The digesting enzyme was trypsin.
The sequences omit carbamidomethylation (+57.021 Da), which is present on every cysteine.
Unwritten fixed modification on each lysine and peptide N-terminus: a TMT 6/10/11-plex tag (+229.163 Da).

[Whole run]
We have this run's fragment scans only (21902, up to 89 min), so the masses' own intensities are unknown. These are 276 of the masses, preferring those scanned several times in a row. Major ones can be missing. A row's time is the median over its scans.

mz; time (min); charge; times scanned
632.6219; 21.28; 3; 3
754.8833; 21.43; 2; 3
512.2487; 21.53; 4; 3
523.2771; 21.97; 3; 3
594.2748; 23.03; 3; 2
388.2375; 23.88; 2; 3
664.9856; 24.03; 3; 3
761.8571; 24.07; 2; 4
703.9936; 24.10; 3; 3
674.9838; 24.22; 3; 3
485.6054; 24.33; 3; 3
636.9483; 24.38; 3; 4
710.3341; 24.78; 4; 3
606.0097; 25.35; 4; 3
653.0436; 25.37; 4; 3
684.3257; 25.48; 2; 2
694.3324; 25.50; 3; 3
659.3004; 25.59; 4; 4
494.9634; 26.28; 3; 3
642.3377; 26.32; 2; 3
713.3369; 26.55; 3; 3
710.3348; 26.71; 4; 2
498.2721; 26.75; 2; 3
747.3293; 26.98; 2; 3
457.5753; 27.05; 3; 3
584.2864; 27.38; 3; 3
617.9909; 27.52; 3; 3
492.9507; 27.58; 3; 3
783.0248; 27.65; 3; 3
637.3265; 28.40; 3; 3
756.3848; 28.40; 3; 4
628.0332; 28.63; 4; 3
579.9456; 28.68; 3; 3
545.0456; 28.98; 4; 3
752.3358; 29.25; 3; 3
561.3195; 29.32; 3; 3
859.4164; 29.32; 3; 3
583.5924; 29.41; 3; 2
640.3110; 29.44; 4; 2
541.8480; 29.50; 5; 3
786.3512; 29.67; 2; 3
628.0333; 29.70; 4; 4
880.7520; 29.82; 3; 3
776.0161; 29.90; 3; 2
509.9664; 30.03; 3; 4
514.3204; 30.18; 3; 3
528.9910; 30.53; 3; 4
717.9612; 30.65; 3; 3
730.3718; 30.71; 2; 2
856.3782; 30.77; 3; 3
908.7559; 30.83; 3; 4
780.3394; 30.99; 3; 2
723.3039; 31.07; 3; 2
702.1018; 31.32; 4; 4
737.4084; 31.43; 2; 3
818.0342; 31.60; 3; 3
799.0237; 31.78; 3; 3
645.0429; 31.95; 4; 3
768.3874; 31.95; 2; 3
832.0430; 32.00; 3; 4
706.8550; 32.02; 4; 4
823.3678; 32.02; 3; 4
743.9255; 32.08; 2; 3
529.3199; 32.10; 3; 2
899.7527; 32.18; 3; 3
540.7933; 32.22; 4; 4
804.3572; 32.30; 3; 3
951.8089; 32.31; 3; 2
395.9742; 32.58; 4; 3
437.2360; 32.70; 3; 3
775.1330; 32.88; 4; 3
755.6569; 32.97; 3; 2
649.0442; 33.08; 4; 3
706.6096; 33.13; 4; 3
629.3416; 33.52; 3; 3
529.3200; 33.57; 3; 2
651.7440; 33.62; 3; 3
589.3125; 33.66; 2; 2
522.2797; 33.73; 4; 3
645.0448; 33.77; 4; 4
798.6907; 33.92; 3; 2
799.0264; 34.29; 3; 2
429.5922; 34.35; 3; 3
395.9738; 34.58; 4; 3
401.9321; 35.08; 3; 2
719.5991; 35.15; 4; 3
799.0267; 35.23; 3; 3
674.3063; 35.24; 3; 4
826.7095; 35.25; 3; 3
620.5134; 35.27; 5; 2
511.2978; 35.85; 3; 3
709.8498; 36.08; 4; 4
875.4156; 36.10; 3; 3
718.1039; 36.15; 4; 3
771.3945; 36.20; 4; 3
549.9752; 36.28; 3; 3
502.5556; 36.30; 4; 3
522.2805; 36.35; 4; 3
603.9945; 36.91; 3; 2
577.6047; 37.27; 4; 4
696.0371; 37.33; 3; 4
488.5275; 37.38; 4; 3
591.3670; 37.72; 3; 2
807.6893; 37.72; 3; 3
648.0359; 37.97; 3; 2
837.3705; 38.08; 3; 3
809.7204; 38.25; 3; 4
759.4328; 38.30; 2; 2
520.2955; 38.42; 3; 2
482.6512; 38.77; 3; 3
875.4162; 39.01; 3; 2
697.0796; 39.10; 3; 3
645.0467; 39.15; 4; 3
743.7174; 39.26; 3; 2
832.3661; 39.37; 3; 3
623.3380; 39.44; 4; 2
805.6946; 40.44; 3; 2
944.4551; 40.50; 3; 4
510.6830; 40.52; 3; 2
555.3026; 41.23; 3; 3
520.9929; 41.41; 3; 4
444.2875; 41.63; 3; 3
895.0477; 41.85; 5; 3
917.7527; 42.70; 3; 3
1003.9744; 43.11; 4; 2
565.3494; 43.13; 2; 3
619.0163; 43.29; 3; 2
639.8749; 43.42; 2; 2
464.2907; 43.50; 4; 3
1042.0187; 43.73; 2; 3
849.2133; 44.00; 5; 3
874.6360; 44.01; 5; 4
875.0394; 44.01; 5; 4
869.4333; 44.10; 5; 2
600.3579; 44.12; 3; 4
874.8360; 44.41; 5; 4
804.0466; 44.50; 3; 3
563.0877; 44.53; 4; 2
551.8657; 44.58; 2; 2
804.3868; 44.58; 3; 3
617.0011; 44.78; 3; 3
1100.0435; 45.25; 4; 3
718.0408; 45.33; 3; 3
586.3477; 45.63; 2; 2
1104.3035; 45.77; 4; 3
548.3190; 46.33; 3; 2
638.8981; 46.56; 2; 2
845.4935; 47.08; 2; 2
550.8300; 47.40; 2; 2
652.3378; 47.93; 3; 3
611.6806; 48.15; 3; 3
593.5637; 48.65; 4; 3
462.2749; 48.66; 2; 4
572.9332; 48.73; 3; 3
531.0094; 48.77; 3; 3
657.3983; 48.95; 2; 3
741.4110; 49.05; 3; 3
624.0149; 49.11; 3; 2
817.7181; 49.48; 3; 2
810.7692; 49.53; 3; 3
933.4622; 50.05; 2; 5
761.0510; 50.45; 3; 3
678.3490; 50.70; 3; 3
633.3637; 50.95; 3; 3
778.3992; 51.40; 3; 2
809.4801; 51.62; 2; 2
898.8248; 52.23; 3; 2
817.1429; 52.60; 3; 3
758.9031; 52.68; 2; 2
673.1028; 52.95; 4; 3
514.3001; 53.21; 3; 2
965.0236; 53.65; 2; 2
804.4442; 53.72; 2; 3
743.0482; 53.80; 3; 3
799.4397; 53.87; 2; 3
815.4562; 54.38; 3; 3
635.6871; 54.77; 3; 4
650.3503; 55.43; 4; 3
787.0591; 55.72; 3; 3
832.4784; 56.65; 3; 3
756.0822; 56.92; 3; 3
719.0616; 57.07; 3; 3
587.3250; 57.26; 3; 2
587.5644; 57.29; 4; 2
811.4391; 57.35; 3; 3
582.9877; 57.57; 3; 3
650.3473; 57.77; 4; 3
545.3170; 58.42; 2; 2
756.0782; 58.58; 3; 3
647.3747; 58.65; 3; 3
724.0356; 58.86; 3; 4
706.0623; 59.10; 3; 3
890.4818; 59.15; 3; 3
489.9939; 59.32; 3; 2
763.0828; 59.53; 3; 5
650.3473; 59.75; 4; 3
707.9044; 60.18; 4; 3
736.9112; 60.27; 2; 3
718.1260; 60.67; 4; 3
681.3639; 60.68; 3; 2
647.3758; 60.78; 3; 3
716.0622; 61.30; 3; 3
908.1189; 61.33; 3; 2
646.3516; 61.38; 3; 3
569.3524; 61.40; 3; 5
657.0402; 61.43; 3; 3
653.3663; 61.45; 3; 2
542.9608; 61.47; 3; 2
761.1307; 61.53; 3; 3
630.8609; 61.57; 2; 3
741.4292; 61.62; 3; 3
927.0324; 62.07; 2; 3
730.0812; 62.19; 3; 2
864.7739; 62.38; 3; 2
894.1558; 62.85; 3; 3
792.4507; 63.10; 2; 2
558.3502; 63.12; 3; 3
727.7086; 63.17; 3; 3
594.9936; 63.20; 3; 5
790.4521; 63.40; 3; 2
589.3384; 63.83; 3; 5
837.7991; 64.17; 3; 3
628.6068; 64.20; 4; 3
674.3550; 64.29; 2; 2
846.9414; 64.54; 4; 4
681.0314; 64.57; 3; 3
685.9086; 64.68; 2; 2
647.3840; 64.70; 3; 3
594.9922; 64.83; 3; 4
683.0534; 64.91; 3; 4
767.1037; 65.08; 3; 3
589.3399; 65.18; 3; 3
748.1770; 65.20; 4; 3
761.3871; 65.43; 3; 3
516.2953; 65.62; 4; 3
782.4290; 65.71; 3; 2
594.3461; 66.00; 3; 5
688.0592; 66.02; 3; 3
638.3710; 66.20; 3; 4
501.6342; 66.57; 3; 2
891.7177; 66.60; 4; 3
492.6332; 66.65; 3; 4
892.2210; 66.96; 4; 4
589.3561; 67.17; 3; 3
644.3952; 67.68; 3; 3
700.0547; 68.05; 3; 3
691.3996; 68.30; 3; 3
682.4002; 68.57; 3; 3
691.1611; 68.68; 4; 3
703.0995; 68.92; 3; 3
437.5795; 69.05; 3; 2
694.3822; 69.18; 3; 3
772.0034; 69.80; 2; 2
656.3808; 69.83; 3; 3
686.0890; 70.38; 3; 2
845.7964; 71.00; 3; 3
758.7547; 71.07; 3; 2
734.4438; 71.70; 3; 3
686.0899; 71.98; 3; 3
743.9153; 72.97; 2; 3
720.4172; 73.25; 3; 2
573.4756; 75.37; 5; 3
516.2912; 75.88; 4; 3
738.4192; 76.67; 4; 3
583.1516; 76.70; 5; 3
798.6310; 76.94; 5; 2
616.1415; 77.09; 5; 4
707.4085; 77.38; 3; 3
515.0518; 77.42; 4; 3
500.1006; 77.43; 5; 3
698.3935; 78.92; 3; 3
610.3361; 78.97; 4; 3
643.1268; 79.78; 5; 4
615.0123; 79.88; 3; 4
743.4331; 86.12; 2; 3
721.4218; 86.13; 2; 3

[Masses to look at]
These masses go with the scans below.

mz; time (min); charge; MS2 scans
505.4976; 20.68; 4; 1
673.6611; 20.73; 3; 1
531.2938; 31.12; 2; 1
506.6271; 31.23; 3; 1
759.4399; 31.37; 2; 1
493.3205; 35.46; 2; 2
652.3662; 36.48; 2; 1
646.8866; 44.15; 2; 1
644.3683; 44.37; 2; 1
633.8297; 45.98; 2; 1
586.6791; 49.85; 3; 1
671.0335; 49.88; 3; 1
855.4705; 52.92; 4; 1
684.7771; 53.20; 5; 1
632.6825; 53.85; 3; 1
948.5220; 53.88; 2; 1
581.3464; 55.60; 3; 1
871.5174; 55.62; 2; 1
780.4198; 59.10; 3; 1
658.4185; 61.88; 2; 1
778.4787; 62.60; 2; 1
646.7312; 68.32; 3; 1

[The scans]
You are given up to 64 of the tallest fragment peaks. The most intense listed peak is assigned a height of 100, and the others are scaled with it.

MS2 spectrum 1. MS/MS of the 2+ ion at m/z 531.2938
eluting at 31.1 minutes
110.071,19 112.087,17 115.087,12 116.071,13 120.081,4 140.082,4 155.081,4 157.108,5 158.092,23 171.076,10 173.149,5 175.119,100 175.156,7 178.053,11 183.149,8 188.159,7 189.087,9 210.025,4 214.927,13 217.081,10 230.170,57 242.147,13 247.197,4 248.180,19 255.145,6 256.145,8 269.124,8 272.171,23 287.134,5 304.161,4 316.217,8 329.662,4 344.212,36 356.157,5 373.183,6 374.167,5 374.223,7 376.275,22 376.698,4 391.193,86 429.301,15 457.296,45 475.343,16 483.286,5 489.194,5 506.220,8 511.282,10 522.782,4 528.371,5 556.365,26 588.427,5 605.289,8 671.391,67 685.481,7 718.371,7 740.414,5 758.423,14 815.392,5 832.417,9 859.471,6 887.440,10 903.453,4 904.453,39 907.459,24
Hits:
1) NLVDSER (prob. 0.99)
Marked peaks: 175.12 (y1); 304.16 (y2); 391.19 (y3); 506.22 (y4); 605.29 (y5); 718.37 (y6); 344.21 (b1); 457.30 (b2); 556.37 (b3); 671.39 (b4); 758.42 (b5); 157.11 (y1-H2O); 158.09 (y1-NH3); 287.13 (y2-NH3); 373.18 (y3-H2O); 374.17 (y3-NH3); 489.19 (y4-NH3); 740.41 (b5-H2O); 316.22 (a1); 429.30 (a2); 528.37 (a3); 522.78 (p-NH3++); 189.09 (SE-CO internal); 217.08 (SE internal); 112.09 (immonium R-NH3); 230.17 (whole tag)

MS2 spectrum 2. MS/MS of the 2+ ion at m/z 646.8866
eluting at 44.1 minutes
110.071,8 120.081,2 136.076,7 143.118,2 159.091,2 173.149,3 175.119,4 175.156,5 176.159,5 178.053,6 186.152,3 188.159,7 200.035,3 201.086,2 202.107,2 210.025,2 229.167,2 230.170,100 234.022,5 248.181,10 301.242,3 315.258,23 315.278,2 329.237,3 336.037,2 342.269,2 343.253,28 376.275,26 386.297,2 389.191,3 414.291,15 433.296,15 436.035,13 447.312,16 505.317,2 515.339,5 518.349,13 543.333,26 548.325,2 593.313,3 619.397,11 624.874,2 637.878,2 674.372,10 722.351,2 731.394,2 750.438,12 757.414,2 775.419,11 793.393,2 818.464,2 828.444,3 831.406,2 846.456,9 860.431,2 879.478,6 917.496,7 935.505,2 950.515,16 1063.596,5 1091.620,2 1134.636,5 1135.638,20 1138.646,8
Hits:
1) IAEMTAAK (prob. 0.99)
Marked peaks: 376.28 (y1); 447.31 (y2); 518.35 (y3); 619.40 (y4); 750.44 (y5); 879.48 (y6); 950.52 (y7); 343.25 (b1); 414.29 (b2); 543.33 (b3); 674.37 (b4); 775.42 (b5); 846.46 (b6); 917.50 (b7); 757.41 (b5-H2O); 828.44 (b6-H2O); 315.26 (a1); 386.30 (a2); 515.34 (a3); 818.46 (a6); 637.88 (p-H2O++); 201.09 (AE internal); 230.17 (whole tag)

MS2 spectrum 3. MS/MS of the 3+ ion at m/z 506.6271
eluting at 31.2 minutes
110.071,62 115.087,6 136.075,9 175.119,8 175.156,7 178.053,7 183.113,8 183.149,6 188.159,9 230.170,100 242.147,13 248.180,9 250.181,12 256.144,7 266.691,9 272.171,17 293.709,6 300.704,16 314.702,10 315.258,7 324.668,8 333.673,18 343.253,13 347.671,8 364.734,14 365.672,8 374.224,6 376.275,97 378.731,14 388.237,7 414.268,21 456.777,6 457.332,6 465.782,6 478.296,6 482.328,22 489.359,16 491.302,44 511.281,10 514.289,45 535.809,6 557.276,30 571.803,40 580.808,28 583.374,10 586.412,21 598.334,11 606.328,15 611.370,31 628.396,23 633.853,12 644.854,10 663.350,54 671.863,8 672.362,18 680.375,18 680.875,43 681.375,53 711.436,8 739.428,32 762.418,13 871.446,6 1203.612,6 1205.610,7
Hits:
1) IREQVGDDK (prob. 0.99)
Marked peaks: 376.28 (y1); 491.30 (y2); 606.33 (y3); 663.35 (y4); 762.42 (y5); 343.25 (b1); 250.18 (b2++); 628.40 (b3); 314.70 (b3++); 378.73 (b4++); 456.78 (b6++); 514.29 (b7++); 571.80 (b8++); 482.33 (b2-NH3); 611.37 (b3-NH3); 739.43 (b4-NH3); 315.26 (a1); 230.17 (whole tag)

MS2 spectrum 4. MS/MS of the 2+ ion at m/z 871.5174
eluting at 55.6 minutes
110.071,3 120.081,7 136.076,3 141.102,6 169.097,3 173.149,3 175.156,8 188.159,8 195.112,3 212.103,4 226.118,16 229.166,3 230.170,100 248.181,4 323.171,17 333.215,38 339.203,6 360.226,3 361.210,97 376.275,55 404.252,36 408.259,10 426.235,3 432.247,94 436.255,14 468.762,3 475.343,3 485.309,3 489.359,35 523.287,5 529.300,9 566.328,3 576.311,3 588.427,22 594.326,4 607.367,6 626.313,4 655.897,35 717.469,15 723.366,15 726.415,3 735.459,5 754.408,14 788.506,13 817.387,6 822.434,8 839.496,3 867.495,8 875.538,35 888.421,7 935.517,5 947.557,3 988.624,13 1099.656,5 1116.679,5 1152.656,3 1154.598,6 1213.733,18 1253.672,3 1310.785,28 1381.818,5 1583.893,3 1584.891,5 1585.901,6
Hits:
1) MAPPQISAEVLK (prob. 0.99)
Marked peaks: 376.28 (y1); 489.36 (y2); 588.43 (y3); 717.47 (y4); 788.51 (y5); 875.54 (y6); 988.62 (y7); 1116.68 (y8); 1213.73 (y9); 607.37 (y9++); 1310.79 (y10); 655.90 (y10++); 1381.82 (y11); 361.21 (b1); 432.25 (b2); 529.30 (b3); 754.41 (b5); 867.50 (b6); 1154.60 (b9); 1253.67 (b10); 1099.66 (y8-NH3); 333.22 (a1); 404.25 (a2); 726.42 (a5); 839.50 (a6); 141.10 (AP-CO internal); 169.10 (AP internal); 195.11 (PP internal); 226.12 (PQ internal); 323.17 (PPQ internal); 339.20 (PQI internal); 426.24 (PQIS internal); 436.26 (PPQI internal); 523.29 (PPQIS internal); 594.33 (PPQISA internal); 626.31 (PQISAE internal); 230.17 (whole tag)

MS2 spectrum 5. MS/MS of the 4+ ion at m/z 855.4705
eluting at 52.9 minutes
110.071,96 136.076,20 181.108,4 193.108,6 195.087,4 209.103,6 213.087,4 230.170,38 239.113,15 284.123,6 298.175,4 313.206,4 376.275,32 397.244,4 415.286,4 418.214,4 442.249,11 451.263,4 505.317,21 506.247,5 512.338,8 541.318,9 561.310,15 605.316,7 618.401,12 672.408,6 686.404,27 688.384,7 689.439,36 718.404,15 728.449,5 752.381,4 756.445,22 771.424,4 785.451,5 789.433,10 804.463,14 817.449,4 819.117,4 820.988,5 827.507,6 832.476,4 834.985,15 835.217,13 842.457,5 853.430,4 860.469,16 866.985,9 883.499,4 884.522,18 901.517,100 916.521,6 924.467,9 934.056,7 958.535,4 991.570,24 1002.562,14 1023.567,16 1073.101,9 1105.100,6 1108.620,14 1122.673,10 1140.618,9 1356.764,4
Hits:
1) M[Oxidation]EVFTAPGKPTVVVDYAHTPDALEK (prob. 0.99)
Marked peaks: 376.28 (y1); 505.32 (y2); 618.40 (y3); 689.44 (y4); 804.46 (y5); 901.52 (y6); 451.26 (y6++); 1002.56 (y7); 506.25 (b2); 605.32 (b3); 752.38 (b4); 853.43 (b5); 924.47 (b6); 718.40 (b9++); 817.45 (b11++); 866.99 (b12++); 916.52 (b13++); 1023.57 (b15++); 1105.10 (b16++); 1140.62 (b17++); 672.41 (y4-NH3); 883.50 (y6-H2O); 561.31 (y8-H2O++); 442.25 (b2-CH4SO); 541.32 (b3-CH4SO); 688.38 (b4-CH4SO); 789.43 (b5-CH4SO); 860.47 (b6-CH4SO); 181.11 (AH-CO internal); 209.10 (AH internal); 213.09 (PD internal); 239.11 (HT internal); 284.12 (PDA internal); 298.18 (PTV internal); 397.24 (PTVV internal); 415.29 (GK internal); 512.34 (PGK internal); 110.07 (immonium H); 136.08 (immonium Y); 230.17 (whole tag)

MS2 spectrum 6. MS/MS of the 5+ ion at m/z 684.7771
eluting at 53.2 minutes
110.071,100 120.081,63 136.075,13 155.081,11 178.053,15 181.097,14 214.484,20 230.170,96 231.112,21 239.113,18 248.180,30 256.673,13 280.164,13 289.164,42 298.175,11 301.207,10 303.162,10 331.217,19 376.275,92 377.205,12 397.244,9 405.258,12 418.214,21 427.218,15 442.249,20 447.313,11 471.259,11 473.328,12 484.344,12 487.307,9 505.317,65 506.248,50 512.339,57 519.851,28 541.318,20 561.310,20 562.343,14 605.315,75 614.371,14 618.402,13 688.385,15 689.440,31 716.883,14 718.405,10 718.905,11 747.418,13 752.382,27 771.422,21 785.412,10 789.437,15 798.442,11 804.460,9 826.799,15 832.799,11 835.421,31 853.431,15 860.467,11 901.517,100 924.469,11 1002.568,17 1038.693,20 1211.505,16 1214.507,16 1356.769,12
Hits:
1) M[Oxidation]EVFTAPGKPTVVVDYAHTPDALEK at M+1 (prob. 0.99)
Marked peaks: 376.28 (y1); 505.32 (y2); 618.40 (y3); 689.44 (y4); 804.46 (y5); 901.52 (y6); 1002.57 (y7); 377.21 (b1); 506.25 (b2); 605.32 (b3); 752.38 (b4); 853.43 (b5); 924.47 (b6); 718.41 (b9++); 487.31 (y2-H2O); 561.31 (y8-H2O++); 785.41 (y12-H2O++); 442.25 (b2-CH4SO); 541.32 (b3-CH4SO); 688.39 (b4-CH4SO); 789.44 (b5-CH4SO); 835.42 (b5-H2O); 860.47 (b6-CH4SO); 155.08 (PG internal); 239.11 (HT internal); 280.16 (PTV-H2O internal); 298.18 (PTV internal); 397.24 (PTVV internal); 512.34 (PGK internal); 110.07 (immonium H); 120.08 (immonium F); 136.08 (immonium Y); 230.17 (whole tag); 718.91 (b9++ M+1)

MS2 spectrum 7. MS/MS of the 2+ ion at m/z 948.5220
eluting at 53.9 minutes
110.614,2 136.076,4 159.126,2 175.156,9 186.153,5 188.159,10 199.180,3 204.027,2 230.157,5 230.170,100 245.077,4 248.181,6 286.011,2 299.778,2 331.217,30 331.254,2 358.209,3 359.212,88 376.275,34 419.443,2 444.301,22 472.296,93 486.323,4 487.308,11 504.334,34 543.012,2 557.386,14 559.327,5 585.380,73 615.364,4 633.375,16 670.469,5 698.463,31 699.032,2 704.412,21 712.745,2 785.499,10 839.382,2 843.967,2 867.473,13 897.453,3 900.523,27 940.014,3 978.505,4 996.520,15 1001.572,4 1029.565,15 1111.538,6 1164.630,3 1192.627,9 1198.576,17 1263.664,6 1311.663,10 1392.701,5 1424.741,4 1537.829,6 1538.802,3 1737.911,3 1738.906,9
Hits:
1) ELLLSDEYAEQK (prob. 0.99)
Marked peaks: 376.28 (y1); 504.33 (y2); 633.38 (y3); 704.41 (y4); 867.47 (y5); 996.52 (y6); 1111.54 (y7); 1198.58 (y8); 1311.66 (y9); 1424.74 (y10); 1537.83 (y11); 359.21 (b1); 472.30 (b2); 585.38 (b3); 698.46 (b4); 785.50 (b5); 900.52 (b6); 1029.57 (b7); 1192.63 (b8); 1263.66 (b9); 1392.70 (b10); 486.32 (y2-H2O); 487.31 (y2-NH3); 615.36 (y3-H2O); 978.51 (y6-H2O); 331.22 (a1); 444.30 (a2); 557.39 (a3); 670.47 (a4); 1001.57 (a7); 1164.63 (a8); 940.01 (p-NH3++); 245.08 (DE internal); 136.08 (immonium Y); 230.17 (whole tag)

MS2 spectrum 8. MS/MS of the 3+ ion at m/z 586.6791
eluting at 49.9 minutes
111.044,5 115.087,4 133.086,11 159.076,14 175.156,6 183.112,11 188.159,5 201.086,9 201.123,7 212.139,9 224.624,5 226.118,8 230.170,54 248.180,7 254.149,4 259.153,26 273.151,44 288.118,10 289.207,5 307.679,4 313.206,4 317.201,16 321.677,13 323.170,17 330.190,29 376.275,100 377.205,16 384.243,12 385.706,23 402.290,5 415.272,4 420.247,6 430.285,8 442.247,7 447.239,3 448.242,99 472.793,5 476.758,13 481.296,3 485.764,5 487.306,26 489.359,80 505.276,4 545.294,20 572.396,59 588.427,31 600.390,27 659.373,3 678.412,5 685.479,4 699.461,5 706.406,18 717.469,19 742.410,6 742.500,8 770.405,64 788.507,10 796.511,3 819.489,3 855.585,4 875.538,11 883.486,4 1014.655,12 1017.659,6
Against scan 4, this peptide measures about 16.00 Da heavier. Shared peaks include that scan's y1, y2, y3, y4, y5 and y6. Moved by the same mass: scan 4's b1 to 377.21, b2 to 448.24, b3 to 545.29, b5 to 770.41, b6 to 883.49.
Hits:
1) M[Oxidation]APPQISAEVLK (prob. 0.99)
Marked peaks: 376.28 (y1); 489.36 (y2); 588.43 (y3); 717.47 (y4); 788.51 (y5); 875.54 (y6); 377.21 (b1); 448.24 (b2); 545.29 (b3); 770.41 (b5); 883.49 (b6); 699.46 (y4-H2O); 384.24 (b2-CH4SO); 481.30 (b3-CH4SO); 706.41 (b5-CH4SO); 819.49 (b6-CH4SO); 420.25 (a2); 742.41 (a5); 159.08 (SA internal); 183.11 (IS-H2O internal); 201.09 (AE internal); 201.12 (IS internal); 226.12 (PQ internal); 288.12 (SAE internal); 323.17 (PPQ internal); 230.17 (whole tag)

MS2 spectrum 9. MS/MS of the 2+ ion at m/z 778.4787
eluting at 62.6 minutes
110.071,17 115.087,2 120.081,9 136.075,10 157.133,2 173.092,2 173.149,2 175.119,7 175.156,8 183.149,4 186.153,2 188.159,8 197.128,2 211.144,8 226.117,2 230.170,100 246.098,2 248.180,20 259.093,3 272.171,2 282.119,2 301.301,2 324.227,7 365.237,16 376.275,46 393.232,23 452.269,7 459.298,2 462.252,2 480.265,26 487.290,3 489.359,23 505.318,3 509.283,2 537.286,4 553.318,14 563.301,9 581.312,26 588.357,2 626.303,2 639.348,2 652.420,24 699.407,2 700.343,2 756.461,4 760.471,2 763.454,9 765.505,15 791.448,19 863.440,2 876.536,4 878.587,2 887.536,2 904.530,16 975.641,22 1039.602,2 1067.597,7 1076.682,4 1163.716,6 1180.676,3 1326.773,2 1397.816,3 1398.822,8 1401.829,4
Hits:
1) YSTPLLYLK (prob. 0.99)
Marked peaks: 376.28 (y1); 489.36 (y2); 652.42 (y3); 765.51 (y4); 878.59 (y5); 975.64 (y6); 1076.68 (y7); 1163.72 (y8); 393.23 (b1); 480.27 (b2); 581.31 (b3); 791.45 (b5); 904.53 (b6); 1067.60 (b7); 1180.68 (b8); 462.25 (b2-H2O); 563.30 (b3-H2O); 365.24 (a1); 452.27 (a2); 553.32 (a3); 763.45 (a5); 876.54 (a6); 1039.60 (a7); 183.15 (PL-CO internal); 211.14 (PL internal); 324.23 (PLL internal); 487.29 (PLLY internal); 136.08 (immonium Y); 230.17 (whole tag)

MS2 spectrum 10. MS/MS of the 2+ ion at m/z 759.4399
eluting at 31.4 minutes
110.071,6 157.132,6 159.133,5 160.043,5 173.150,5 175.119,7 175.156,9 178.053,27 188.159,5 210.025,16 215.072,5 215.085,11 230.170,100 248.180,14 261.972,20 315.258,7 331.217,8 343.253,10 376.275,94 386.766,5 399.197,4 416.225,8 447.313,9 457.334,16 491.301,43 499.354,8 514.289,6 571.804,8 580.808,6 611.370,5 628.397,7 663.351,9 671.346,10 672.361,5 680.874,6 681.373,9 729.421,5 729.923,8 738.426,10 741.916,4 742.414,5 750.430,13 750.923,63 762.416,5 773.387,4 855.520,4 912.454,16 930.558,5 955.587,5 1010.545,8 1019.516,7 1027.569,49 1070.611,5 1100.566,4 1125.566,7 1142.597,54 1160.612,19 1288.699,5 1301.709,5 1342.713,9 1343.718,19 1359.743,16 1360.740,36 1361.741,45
The same neutral mass as scan 3, in a different charge state and at about the same time. Shared peaks include scan 3's b1, b3, b7++, b8++, y1, y2, y4 and y5.
Hits:
1) IREQVGDDK (prob. 0.99)
Marked peaks: 376.28 (y1); 491.30 (y2); 663.35 (y4); 762.42 (y5); 1019.52 (y7); 343.25 (b1); 499.35 (b2); 628.40 (b3); 855.52 (b5); 1027.57 (b7); 514.29 (b7++); 1142.60 (b8); 571.80 (b8++); 611.37 (b3-NH3); 1010.55 (b7-NH3); 1125.57 (b8-NH3); 315.26 (a1); 750.43 (p-H2O++); 750.92 (p-NH3++); 230.17 (whole tag)

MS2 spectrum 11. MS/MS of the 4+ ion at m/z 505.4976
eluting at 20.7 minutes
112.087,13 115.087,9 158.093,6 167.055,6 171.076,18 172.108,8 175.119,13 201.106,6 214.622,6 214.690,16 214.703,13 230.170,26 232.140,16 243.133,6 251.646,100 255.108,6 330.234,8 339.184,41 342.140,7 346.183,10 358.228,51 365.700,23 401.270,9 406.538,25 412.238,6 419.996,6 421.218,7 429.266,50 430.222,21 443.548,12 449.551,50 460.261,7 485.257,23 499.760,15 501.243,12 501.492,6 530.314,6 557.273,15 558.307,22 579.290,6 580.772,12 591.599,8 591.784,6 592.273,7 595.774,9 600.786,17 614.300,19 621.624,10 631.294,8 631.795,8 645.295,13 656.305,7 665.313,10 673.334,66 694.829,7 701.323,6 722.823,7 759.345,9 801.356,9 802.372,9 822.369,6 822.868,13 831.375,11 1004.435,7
Hits:
1) QAEDESDREVEGGRGR (prob. 0.99)
Marked peaks: 175.12 (y1); 232.14 (y2); 251.65 (y5++); 365.70 (y7++); 430.22 (y8++); 339.18 (y9+++); 406.54 (y11+++); 449.55 (y12+++); 831.38 (y15++); 358.23 (b1); 429.27 (b2); 558.31 (b3); 673.33 (b4); 802.37 (b5); 1004.44 (b7); 580.77 (b8++); 645.30 (b9++); 694.83 (b10++); 759.35 (b11++); 158.09 (y1-NH3); 214.62 (y4-NH3++); 485.26 (y5-NH3); 243.13 (y5-NH3++); 614.30 (y6-NH3); 421.22 (y8-H2O++); 499.76 (y9-NH3++); 557.27 (y10-NH3++); 600.79 (y11-NH3++); 665.31 (y12-NH3++); 722.82 (y13-NH3++); 822.37 (y15-H2O++); 822.87 (y15-NH3++); 412.24 (b2-NH3); 656.31 (b4-NH3); 330.23 (a1); 401.27 (a2); 530.31 (a3); 501.24 (p-NH3++++); 112.09 (immonium R-NH3); 230.17 (whole tag); 501.49 (p-NH3++++ M+1)

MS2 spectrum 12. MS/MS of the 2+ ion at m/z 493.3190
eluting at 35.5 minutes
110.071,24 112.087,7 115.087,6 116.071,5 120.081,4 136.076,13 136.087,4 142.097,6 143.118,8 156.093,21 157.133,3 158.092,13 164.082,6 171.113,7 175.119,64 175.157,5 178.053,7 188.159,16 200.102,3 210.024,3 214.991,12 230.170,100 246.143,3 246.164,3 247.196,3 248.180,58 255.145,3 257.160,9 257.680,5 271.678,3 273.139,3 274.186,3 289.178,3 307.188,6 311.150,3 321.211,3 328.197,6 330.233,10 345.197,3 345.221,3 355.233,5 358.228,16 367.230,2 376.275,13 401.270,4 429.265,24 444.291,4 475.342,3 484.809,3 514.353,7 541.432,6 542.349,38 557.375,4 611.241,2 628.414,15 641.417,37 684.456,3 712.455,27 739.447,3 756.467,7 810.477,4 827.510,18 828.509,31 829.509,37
Hits:
1) QAIVAVR (prob. 0.90)
Marked peaks: 175.12 (y1); 274.19 (y2); 345.22 (y3); 444.29 (y4); 557.38 (y5); 628.41 (y6); 358.23 (b1); 429.27 (b2); 542.35 (b3); 641.42 (b4); 712.46 (b5); 158.09 (y1-NH3); 257.16 (y2-NH3); 328.20 (y3-NH3); 330.23 (a1); 401.27 (a2); 514.35 (a3); 684.46 (a5); 484.81 (p-NH3++); 355.23 (AIVA internal); 112.09 (immonium R-NH3); 230.17 (whole tag)

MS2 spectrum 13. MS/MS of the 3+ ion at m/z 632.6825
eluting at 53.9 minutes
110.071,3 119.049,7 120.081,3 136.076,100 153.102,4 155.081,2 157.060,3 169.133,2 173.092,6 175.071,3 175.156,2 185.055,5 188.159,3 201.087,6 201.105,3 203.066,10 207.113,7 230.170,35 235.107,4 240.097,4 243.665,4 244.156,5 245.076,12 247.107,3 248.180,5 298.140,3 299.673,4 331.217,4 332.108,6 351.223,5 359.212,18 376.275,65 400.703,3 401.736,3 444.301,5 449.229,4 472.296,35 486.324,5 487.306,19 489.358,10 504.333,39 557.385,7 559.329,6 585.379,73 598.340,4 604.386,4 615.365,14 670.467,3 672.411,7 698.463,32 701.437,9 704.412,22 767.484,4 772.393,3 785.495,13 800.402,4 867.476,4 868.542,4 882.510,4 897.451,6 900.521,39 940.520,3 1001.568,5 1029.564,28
The same neutral mass as scan 7, at another charge and at about the same time. The peaks in common include scan 7's b4, b5, b6, b7, y1, y2, y4 and y5.
Hits:
1) ELLLSDEYAEQK (prob. 0.99)
Marked peaks: 376.28 (y1); 504.33 (y2); 704.41 (y4); 867.48 (y5); 359.21 (b1); 472.30 (b2); 585.38 (b3); 698.46 (b4); 785.50 (b5); 900.52 (b6); 1029.56 (b7); 486.32 (y2-H2O); 487.31 (y2-NH3); 244.16 (y2-NH3++); 615.37 (y3-H2O); 767.48 (b5-H2O); 882.51 (b6-H2O); 331.22 (a1); 444.30 (a2); 557.39 (a3); 670.47 (a4); 1001.57 (a7); 173.09 (AE-CO internal); 175.07 (SD-CO internal); 185.06 (SD-H2O internal); 201.09 (AE internal); 203.07 (SD internal); 207.11 (YA-CO internal); 235.11 (YA internal); 245.08 (DE internal); 332.11 (SDE internal); 136.08 (immonium Y); 230.17 (whole tag)
Further peaks fit a co-eluting peptide: ESILLTIPPGSQAGQR, 3+, precursor 632.70. Ions: 559.33 (b3); 672.41 (b4); 800.40 (y8); 897.45 (y9)

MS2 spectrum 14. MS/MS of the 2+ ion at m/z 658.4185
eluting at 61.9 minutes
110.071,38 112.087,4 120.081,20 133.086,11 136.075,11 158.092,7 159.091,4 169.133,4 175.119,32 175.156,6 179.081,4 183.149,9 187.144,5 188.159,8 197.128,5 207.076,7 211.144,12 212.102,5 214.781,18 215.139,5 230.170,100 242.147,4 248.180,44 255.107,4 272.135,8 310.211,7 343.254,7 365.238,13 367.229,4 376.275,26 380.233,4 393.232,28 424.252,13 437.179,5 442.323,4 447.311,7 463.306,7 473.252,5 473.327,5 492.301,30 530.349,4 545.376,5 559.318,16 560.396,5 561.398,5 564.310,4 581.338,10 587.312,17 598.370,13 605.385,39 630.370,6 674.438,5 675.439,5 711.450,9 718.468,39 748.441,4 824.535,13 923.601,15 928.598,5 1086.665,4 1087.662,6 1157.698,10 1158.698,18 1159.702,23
Hits:
1) YVILPLVNR (prob. 0.99)
Marked peaks: 175.12 (y1); 598.37 (y5); 711.45 (y6); 824.54 (y7); 923.60 (y8); 393.23 (b1); 492.30 (b2); 605.39 (b3); 718.47 (b4); 928.60 (b6); 158.09 (y1-NH3); 272.14 (y2-NH3); 581.34 (y5-NH3); 365.24 (a1); 310.21 (PLV internal); 424.25 (PLVN internal); 112.09 (immonium R-NH3); 136.08 (immonium Y); 230.17 (whole tag)

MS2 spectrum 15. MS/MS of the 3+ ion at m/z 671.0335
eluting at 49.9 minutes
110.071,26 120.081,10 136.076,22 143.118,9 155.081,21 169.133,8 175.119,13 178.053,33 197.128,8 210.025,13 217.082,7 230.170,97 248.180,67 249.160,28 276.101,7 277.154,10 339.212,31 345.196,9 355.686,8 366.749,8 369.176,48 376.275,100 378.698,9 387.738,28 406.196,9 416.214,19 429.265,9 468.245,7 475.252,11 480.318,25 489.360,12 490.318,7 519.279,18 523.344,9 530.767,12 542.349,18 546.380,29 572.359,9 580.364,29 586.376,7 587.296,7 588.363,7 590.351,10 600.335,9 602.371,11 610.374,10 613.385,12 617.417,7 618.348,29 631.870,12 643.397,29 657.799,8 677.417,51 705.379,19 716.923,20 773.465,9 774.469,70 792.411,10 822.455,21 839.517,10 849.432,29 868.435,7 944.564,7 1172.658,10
Hits:
1) MASVSSGM[Oxidation]QLPPGFK (prob. 0.90)
Marked peaks: 376.28 (y1); 523.34 (y2); 580.36 (y3); 677.42 (y4); 339.21 (y4++); 774.47 (y5); 387.74 (y5++); 519.28 (b3); 618.35 (b4); 705.38 (b5); 792.41 (b6); 849.43 (b7); 600.34 (b4-H2O); 590.35 (a4); 120.08 (immonium F); 230.17 (whole tag)

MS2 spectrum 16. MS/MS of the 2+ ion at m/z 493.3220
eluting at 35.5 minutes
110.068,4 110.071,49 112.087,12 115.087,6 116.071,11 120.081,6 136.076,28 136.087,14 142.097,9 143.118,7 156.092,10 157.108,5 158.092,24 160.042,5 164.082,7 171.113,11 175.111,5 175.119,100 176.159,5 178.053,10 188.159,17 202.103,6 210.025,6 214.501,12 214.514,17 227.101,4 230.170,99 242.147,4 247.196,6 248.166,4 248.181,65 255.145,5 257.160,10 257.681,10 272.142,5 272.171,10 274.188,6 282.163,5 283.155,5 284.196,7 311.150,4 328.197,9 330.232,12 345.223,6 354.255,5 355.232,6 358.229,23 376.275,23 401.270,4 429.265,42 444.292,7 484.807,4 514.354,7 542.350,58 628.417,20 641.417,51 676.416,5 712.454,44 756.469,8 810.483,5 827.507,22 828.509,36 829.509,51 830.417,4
The same precursor as scan 12 and at about the same time. Recurring here: scan 12's b3, b4, b5, y1, y2, y3, y4 and y6.
Hits:
1) QAIVAVR (prob. 0.99)
Marked peaks: 175.12 (y1); 274.19 (y2); 345.22 (y3); 444.29 (y4); 628.42 (y6); 358.23 (b1); 429.27 (b2); 542.35 (b3); 641.42 (b4); 712.45 (b5); 157.11 (y1-H2O); 158.09 (y1-NH3); 257.16 (y2-NH3); 328.20 (y3-NH3); 330.23 (a1); 401.27 (a2); 514.35 (a3); 484.81 (p-NH3++); 284.20 (AIV internal); 355.23 (AIVA internal); 112.09 (immonium R-NH3); 230.17 (whole tag)

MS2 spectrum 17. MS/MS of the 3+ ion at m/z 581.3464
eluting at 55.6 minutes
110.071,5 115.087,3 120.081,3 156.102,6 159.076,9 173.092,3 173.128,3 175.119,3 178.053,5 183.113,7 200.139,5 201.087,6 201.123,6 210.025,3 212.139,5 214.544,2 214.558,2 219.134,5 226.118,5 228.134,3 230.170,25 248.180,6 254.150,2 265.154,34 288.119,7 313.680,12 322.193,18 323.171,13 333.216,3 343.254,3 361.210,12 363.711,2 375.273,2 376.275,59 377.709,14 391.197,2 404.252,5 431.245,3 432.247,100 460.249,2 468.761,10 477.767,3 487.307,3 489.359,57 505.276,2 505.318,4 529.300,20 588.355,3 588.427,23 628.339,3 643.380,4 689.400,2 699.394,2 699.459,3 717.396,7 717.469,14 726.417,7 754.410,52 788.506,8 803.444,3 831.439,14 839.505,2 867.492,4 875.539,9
The same neutral mass as scan 4, at another charge and at about the same time. The peaks in common include scan 4's b5, b6, y1, y2, y3, y4, y5 and y6.
Hits:
1) MAPPQISAEVLK (prob. 0.99)
Marked peaks: 376.28 (y1); 489.36 (y2); 588.43 (y3); 717.47 (y4); 788.51 (y5); 875.54 (y6); 361.21 (b1); 432.25 (b2); 529.30 (b3); 754.41 (b5); 867.49 (b6); 699.46 (y4-H2O); 333.22 (a1); 404.25 (a2); 726.42 (a5); 839.51 (a6); 159.08 (SA internal); 173.09 (AE-CO internal); 173.13 (IS-CO internal); 183.11 (IS-H2O internal); 201.09 (AE internal); 201.12 (IS internal); 226.12 (PQ internal); 288.12 (SAE internal); 323.17 (PPQ internal); 230.17 (whole tag)

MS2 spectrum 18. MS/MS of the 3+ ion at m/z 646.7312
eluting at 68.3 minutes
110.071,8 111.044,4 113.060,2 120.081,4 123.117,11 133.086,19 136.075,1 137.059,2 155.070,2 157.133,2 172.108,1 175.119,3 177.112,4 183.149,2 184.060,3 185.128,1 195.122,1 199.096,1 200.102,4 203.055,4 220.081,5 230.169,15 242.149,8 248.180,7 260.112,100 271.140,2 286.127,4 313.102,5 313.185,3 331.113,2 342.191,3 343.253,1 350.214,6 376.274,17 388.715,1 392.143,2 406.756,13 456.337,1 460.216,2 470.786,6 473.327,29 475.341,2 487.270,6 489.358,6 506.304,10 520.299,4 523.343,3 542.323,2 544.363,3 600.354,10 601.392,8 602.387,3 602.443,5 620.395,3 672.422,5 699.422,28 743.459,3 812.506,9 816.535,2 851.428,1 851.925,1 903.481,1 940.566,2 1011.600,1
Hits:
1) AADIVLQAAIAAGAPK (prob. 0.99)
Marked peaks: 376.27 (y1); 473.33 (y2); 544.36 (y3); 672.42 (y5); 743.46 (y6); 487.27 (b3); 600.35 (b4); 699.42 (b5); 812.51 (b6); 940.57 (b7); 1011.60 (b8); 200.10 (AAG internal); 271.14 (QAA internal); 313.19 (LQA internal); 230.17 (whole tag)

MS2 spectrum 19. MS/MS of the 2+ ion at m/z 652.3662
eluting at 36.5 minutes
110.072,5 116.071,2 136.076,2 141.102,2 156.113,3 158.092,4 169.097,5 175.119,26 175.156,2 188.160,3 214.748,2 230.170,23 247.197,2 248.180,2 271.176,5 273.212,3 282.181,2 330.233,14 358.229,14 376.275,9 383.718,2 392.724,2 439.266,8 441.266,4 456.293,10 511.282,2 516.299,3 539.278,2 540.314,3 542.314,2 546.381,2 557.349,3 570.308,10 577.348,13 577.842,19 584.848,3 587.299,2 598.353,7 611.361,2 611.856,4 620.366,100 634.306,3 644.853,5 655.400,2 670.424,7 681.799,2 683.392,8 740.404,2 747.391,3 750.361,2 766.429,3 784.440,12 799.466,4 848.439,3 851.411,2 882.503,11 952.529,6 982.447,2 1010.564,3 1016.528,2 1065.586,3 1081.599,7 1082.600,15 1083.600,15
Hits:
1) QM[Oxidation]EITPAIR (prob. 0.99)
Marked peaks: 175.12 (y1); 456.29 (y4); 670.42 (y6); 799.47 (y7); 358.23 (b1); 634.31 (b3); 747.39 (b4); 848.44 (b5); 1016.53 (b7); 158.09 (y1-NH3); 271.18 (y2-NH3); 439.27 (y4-NH3); 540.31 (y5-NH3); 882.50 (y8-CH4SO); 441.27 (b2-CH4SO); 570.31 (b3-CH4SO); 683.39 (b4-CH4SO); 784.44 (b5-CH4SO); 952.53 (b7-CH4SO); 330.23 (a1); 620.37 (p-CH4SO++); 282.18 (PAI internal); 230.17 (whole tag)

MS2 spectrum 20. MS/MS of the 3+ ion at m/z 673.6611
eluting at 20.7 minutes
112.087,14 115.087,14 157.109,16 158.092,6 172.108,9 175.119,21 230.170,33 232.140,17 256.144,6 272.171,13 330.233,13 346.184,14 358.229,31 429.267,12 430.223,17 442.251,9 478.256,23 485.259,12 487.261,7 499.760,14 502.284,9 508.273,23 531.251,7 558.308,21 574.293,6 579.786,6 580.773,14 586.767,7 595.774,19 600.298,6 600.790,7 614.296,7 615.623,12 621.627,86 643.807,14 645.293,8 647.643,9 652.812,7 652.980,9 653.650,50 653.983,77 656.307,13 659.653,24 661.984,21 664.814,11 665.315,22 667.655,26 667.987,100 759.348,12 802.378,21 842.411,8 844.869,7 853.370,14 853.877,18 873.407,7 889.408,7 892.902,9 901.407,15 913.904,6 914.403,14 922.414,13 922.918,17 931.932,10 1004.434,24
The same neutral mass as scan 11, in a different charge state and at about the same time. The peaks in common include scan 11's b5, b7, b8++, b9++, b11++, y1, y2 and y8++.
Hits:
1) QAEDESDREVEGGRGR (prob. 0.99)
Marked peaks: 175.12 (y1); 232.14 (y2); 502.28 (y5); 430.22 (y8++); 508.27 (y9++); 358.23 (b1); 429.27 (b2); 558.31 (b3); 802.38 (b5); 889.41 (b6); 1004.43 (b7); 580.77 (b8++); 645.29 (b9++); 759.35 (b11++); 157.11 (y1-H2O); 158.09 (y1-NH3); 485.26 (y5-NH3); 614.30 (y6-NH3); 842.41 (y8-NH3); 499.76 (y9-NH3++); 600.30 (y11-H2O++); 600.79 (y11-NH3++); 664.81 (y12-H2O++); 665.32 (y12-NH3++); 656.31 (b4-NH3); 330.23 (a1); 667.66 (p-H2O+++); 667.99 (p-NH3+++); 112.09 (immonium R-NH3); 230.17 (whole tag)

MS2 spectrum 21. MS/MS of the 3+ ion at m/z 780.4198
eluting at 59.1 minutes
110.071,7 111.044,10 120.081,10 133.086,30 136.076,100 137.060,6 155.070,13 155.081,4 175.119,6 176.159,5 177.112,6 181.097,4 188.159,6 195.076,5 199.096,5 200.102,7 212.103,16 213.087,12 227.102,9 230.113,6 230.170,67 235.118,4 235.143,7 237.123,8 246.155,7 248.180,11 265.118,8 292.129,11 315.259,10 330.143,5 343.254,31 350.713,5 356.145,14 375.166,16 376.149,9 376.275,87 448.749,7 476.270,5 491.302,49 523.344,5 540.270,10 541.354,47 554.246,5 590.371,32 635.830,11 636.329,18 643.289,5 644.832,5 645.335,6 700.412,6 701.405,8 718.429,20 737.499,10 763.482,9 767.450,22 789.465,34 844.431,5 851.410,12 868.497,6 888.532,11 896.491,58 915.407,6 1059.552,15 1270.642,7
Hits:
1) LPTPEEYQTYVAQVDK (prob. 0.99)
Marked peaks: 376.28 (y1); 491.30 (y2); 246.16 (y2++); 590.37 (y3); 718.43 (y4); 789.47 (y5); 888.53 (y6); 343.25 (b1); 541.35 (b3); 767.45 (b5); 896.49 (b6); 1059.55 (b7); 700.41 (y4-H2O); 701.41 (y4-NH3); 350.71 (y4-H2O++); 523.34 (b3-H2O); 1270.64 (b9-H2O); 315.26 (a1); 868.50 (a6); 200.10 (AQ internal); 212.10 (QT-H2O internal); 227.10 (PE internal); 230.11 (QT internal); 237.12 (TY-CO internal); 265.12 (TY internal); 292.13 (YQ internal); 356.15 (PEE internal); 554.25 (PTPEE internal); 136.08 (immonium Y); 230.17 (whole tag)

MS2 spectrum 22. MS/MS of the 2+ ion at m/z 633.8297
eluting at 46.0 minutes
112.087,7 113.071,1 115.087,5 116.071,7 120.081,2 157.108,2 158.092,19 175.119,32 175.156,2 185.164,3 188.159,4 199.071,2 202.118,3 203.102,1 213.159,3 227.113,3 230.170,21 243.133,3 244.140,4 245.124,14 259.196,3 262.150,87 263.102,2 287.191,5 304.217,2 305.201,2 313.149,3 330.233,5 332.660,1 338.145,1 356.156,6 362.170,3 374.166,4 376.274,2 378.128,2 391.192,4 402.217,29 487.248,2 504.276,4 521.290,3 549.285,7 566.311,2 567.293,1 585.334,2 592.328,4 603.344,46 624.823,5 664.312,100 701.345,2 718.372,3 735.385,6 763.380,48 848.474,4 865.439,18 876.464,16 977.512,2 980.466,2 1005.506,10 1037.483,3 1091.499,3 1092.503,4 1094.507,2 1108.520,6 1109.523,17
Hits:
1) GDFDVIESR (prob. 0.99)
Marked peaks: 175.12 (y1); 262.15 (y2); 391.19 (y3); 504.28 (y4); 603.34 (y5); 718.37 (y6); 865.44 (y7); 980.47 (y8); 287.19 (b1); 402.22 (b2); 549.29 (b3); 664.31 (b4); 763.38 (b5); 876.46 (b6); 1005.51 (b7); 157.11 (y1-H2O); 158.09 (y1-NH3); 244.14 (y2-H2O); 245.12 (y2-NH3); 374.17 (y3-NH3); 487.25 (y4-NH3); 585.33 (y5-H2O); 701.35 (y6-NH3); 259.20 (a1); 521.29 (a3); 735.39 (a5); 848.47 (a6); 977.51 (a7); 624.82 (p-H2O++); 185.16 (VI-CO internal); 213.16 (VI internal); 243.13 (IE internal); 263.10 (DF internal); 362.17 (FDV internal); 378.13 (DFD internal); 112.09 (immonium R-NH3); 120.08 (immonium F); 230.17 (whole tag)

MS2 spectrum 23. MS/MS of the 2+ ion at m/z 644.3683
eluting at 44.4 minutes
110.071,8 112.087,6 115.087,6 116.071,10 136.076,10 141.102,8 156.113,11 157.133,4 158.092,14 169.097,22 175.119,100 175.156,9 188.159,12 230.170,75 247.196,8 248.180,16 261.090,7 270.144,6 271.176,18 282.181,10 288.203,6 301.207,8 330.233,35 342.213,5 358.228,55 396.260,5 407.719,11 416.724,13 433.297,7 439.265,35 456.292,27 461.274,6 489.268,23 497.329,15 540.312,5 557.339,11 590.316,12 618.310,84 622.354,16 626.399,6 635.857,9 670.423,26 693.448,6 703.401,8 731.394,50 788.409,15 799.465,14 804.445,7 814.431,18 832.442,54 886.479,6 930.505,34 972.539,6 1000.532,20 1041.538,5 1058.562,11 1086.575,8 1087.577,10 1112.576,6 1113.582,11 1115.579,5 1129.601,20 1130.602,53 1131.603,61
Compared with scan 19, this peptide measures about 16.00 Da lighter. Shared peaks include that scan's b1, y1, y4, y6 and y7. Shifted by that mass: that scan's b3 to 618.31, b4 to 731.39, b5 to 832.44, b7 to 1000.53.
Hits:
1) QMEITPAIR (prob. 0.99)
Marked peaks: 175.12 (y1); 288.20 (y2); 456.29 (y4); 557.34 (y5); 670.42 (y6); 799.47 (y7); 930.51 (y8); 358.23 (b1); 489.27 (b2); 618.31 (b3); 731.39 (b4); 832.44 (b5); 1000.53 (b7); 158.09 (y1-NH3); 271.18 (y2-NH3); 342.21 (y3-NH3); 439.27 (y4-NH3); 540.31 (y5-NH3); 814.43 (b5-H2O); 330.23 (a1); 461.27 (a2); 590.32 (a3); 703.40 (a4); 804.45 (a5); 972.54 (a7); 635.86 (p-NH3++); 141.10 (PA-CO internal); 169.10 (PA internal); 261.09 (ME internal); 270.14 (TPA internal); 282.18 (PAI internal); 112.09 (immonium R-NH3); 230.17 (whole tag)

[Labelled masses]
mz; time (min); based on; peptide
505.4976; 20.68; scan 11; QAEDESDREVEGGRGR
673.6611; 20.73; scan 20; QAEDESDREVEGGRGR
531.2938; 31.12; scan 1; NLVDSER
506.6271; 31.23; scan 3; IREQVGDDK
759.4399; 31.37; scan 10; IREQVGDDK
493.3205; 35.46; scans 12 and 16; QAIVAVR
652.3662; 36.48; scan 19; QM[Oxidation]EITPAIR
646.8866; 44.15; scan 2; IAEMTAAK
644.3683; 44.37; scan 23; QMEITPAIR
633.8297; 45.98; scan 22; GDFDVIESR
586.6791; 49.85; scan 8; M[Oxidation]APPQISAEVLK
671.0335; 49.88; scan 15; MASVSSGM[Oxidation]QLPPGFK
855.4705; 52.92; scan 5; M[Oxidation]EVFTAPGKPTVVVDYAHTPDALEK
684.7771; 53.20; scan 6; M[Oxidation]EVFTAPGKPTVVVDYAHTPDALEK at M+1
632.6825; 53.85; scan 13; ELLLSDEYAEQK
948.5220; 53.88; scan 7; ELLLSDEYAEQK
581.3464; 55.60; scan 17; MAPPQISAEVLK
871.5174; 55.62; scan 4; MAPPQISAEVLK
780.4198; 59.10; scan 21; LPTPEEYQTYVAQVDK
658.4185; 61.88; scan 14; YVILPLVNR
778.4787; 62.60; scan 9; YSTPLLYLK
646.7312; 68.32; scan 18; AADIVLQAAIAAGAPK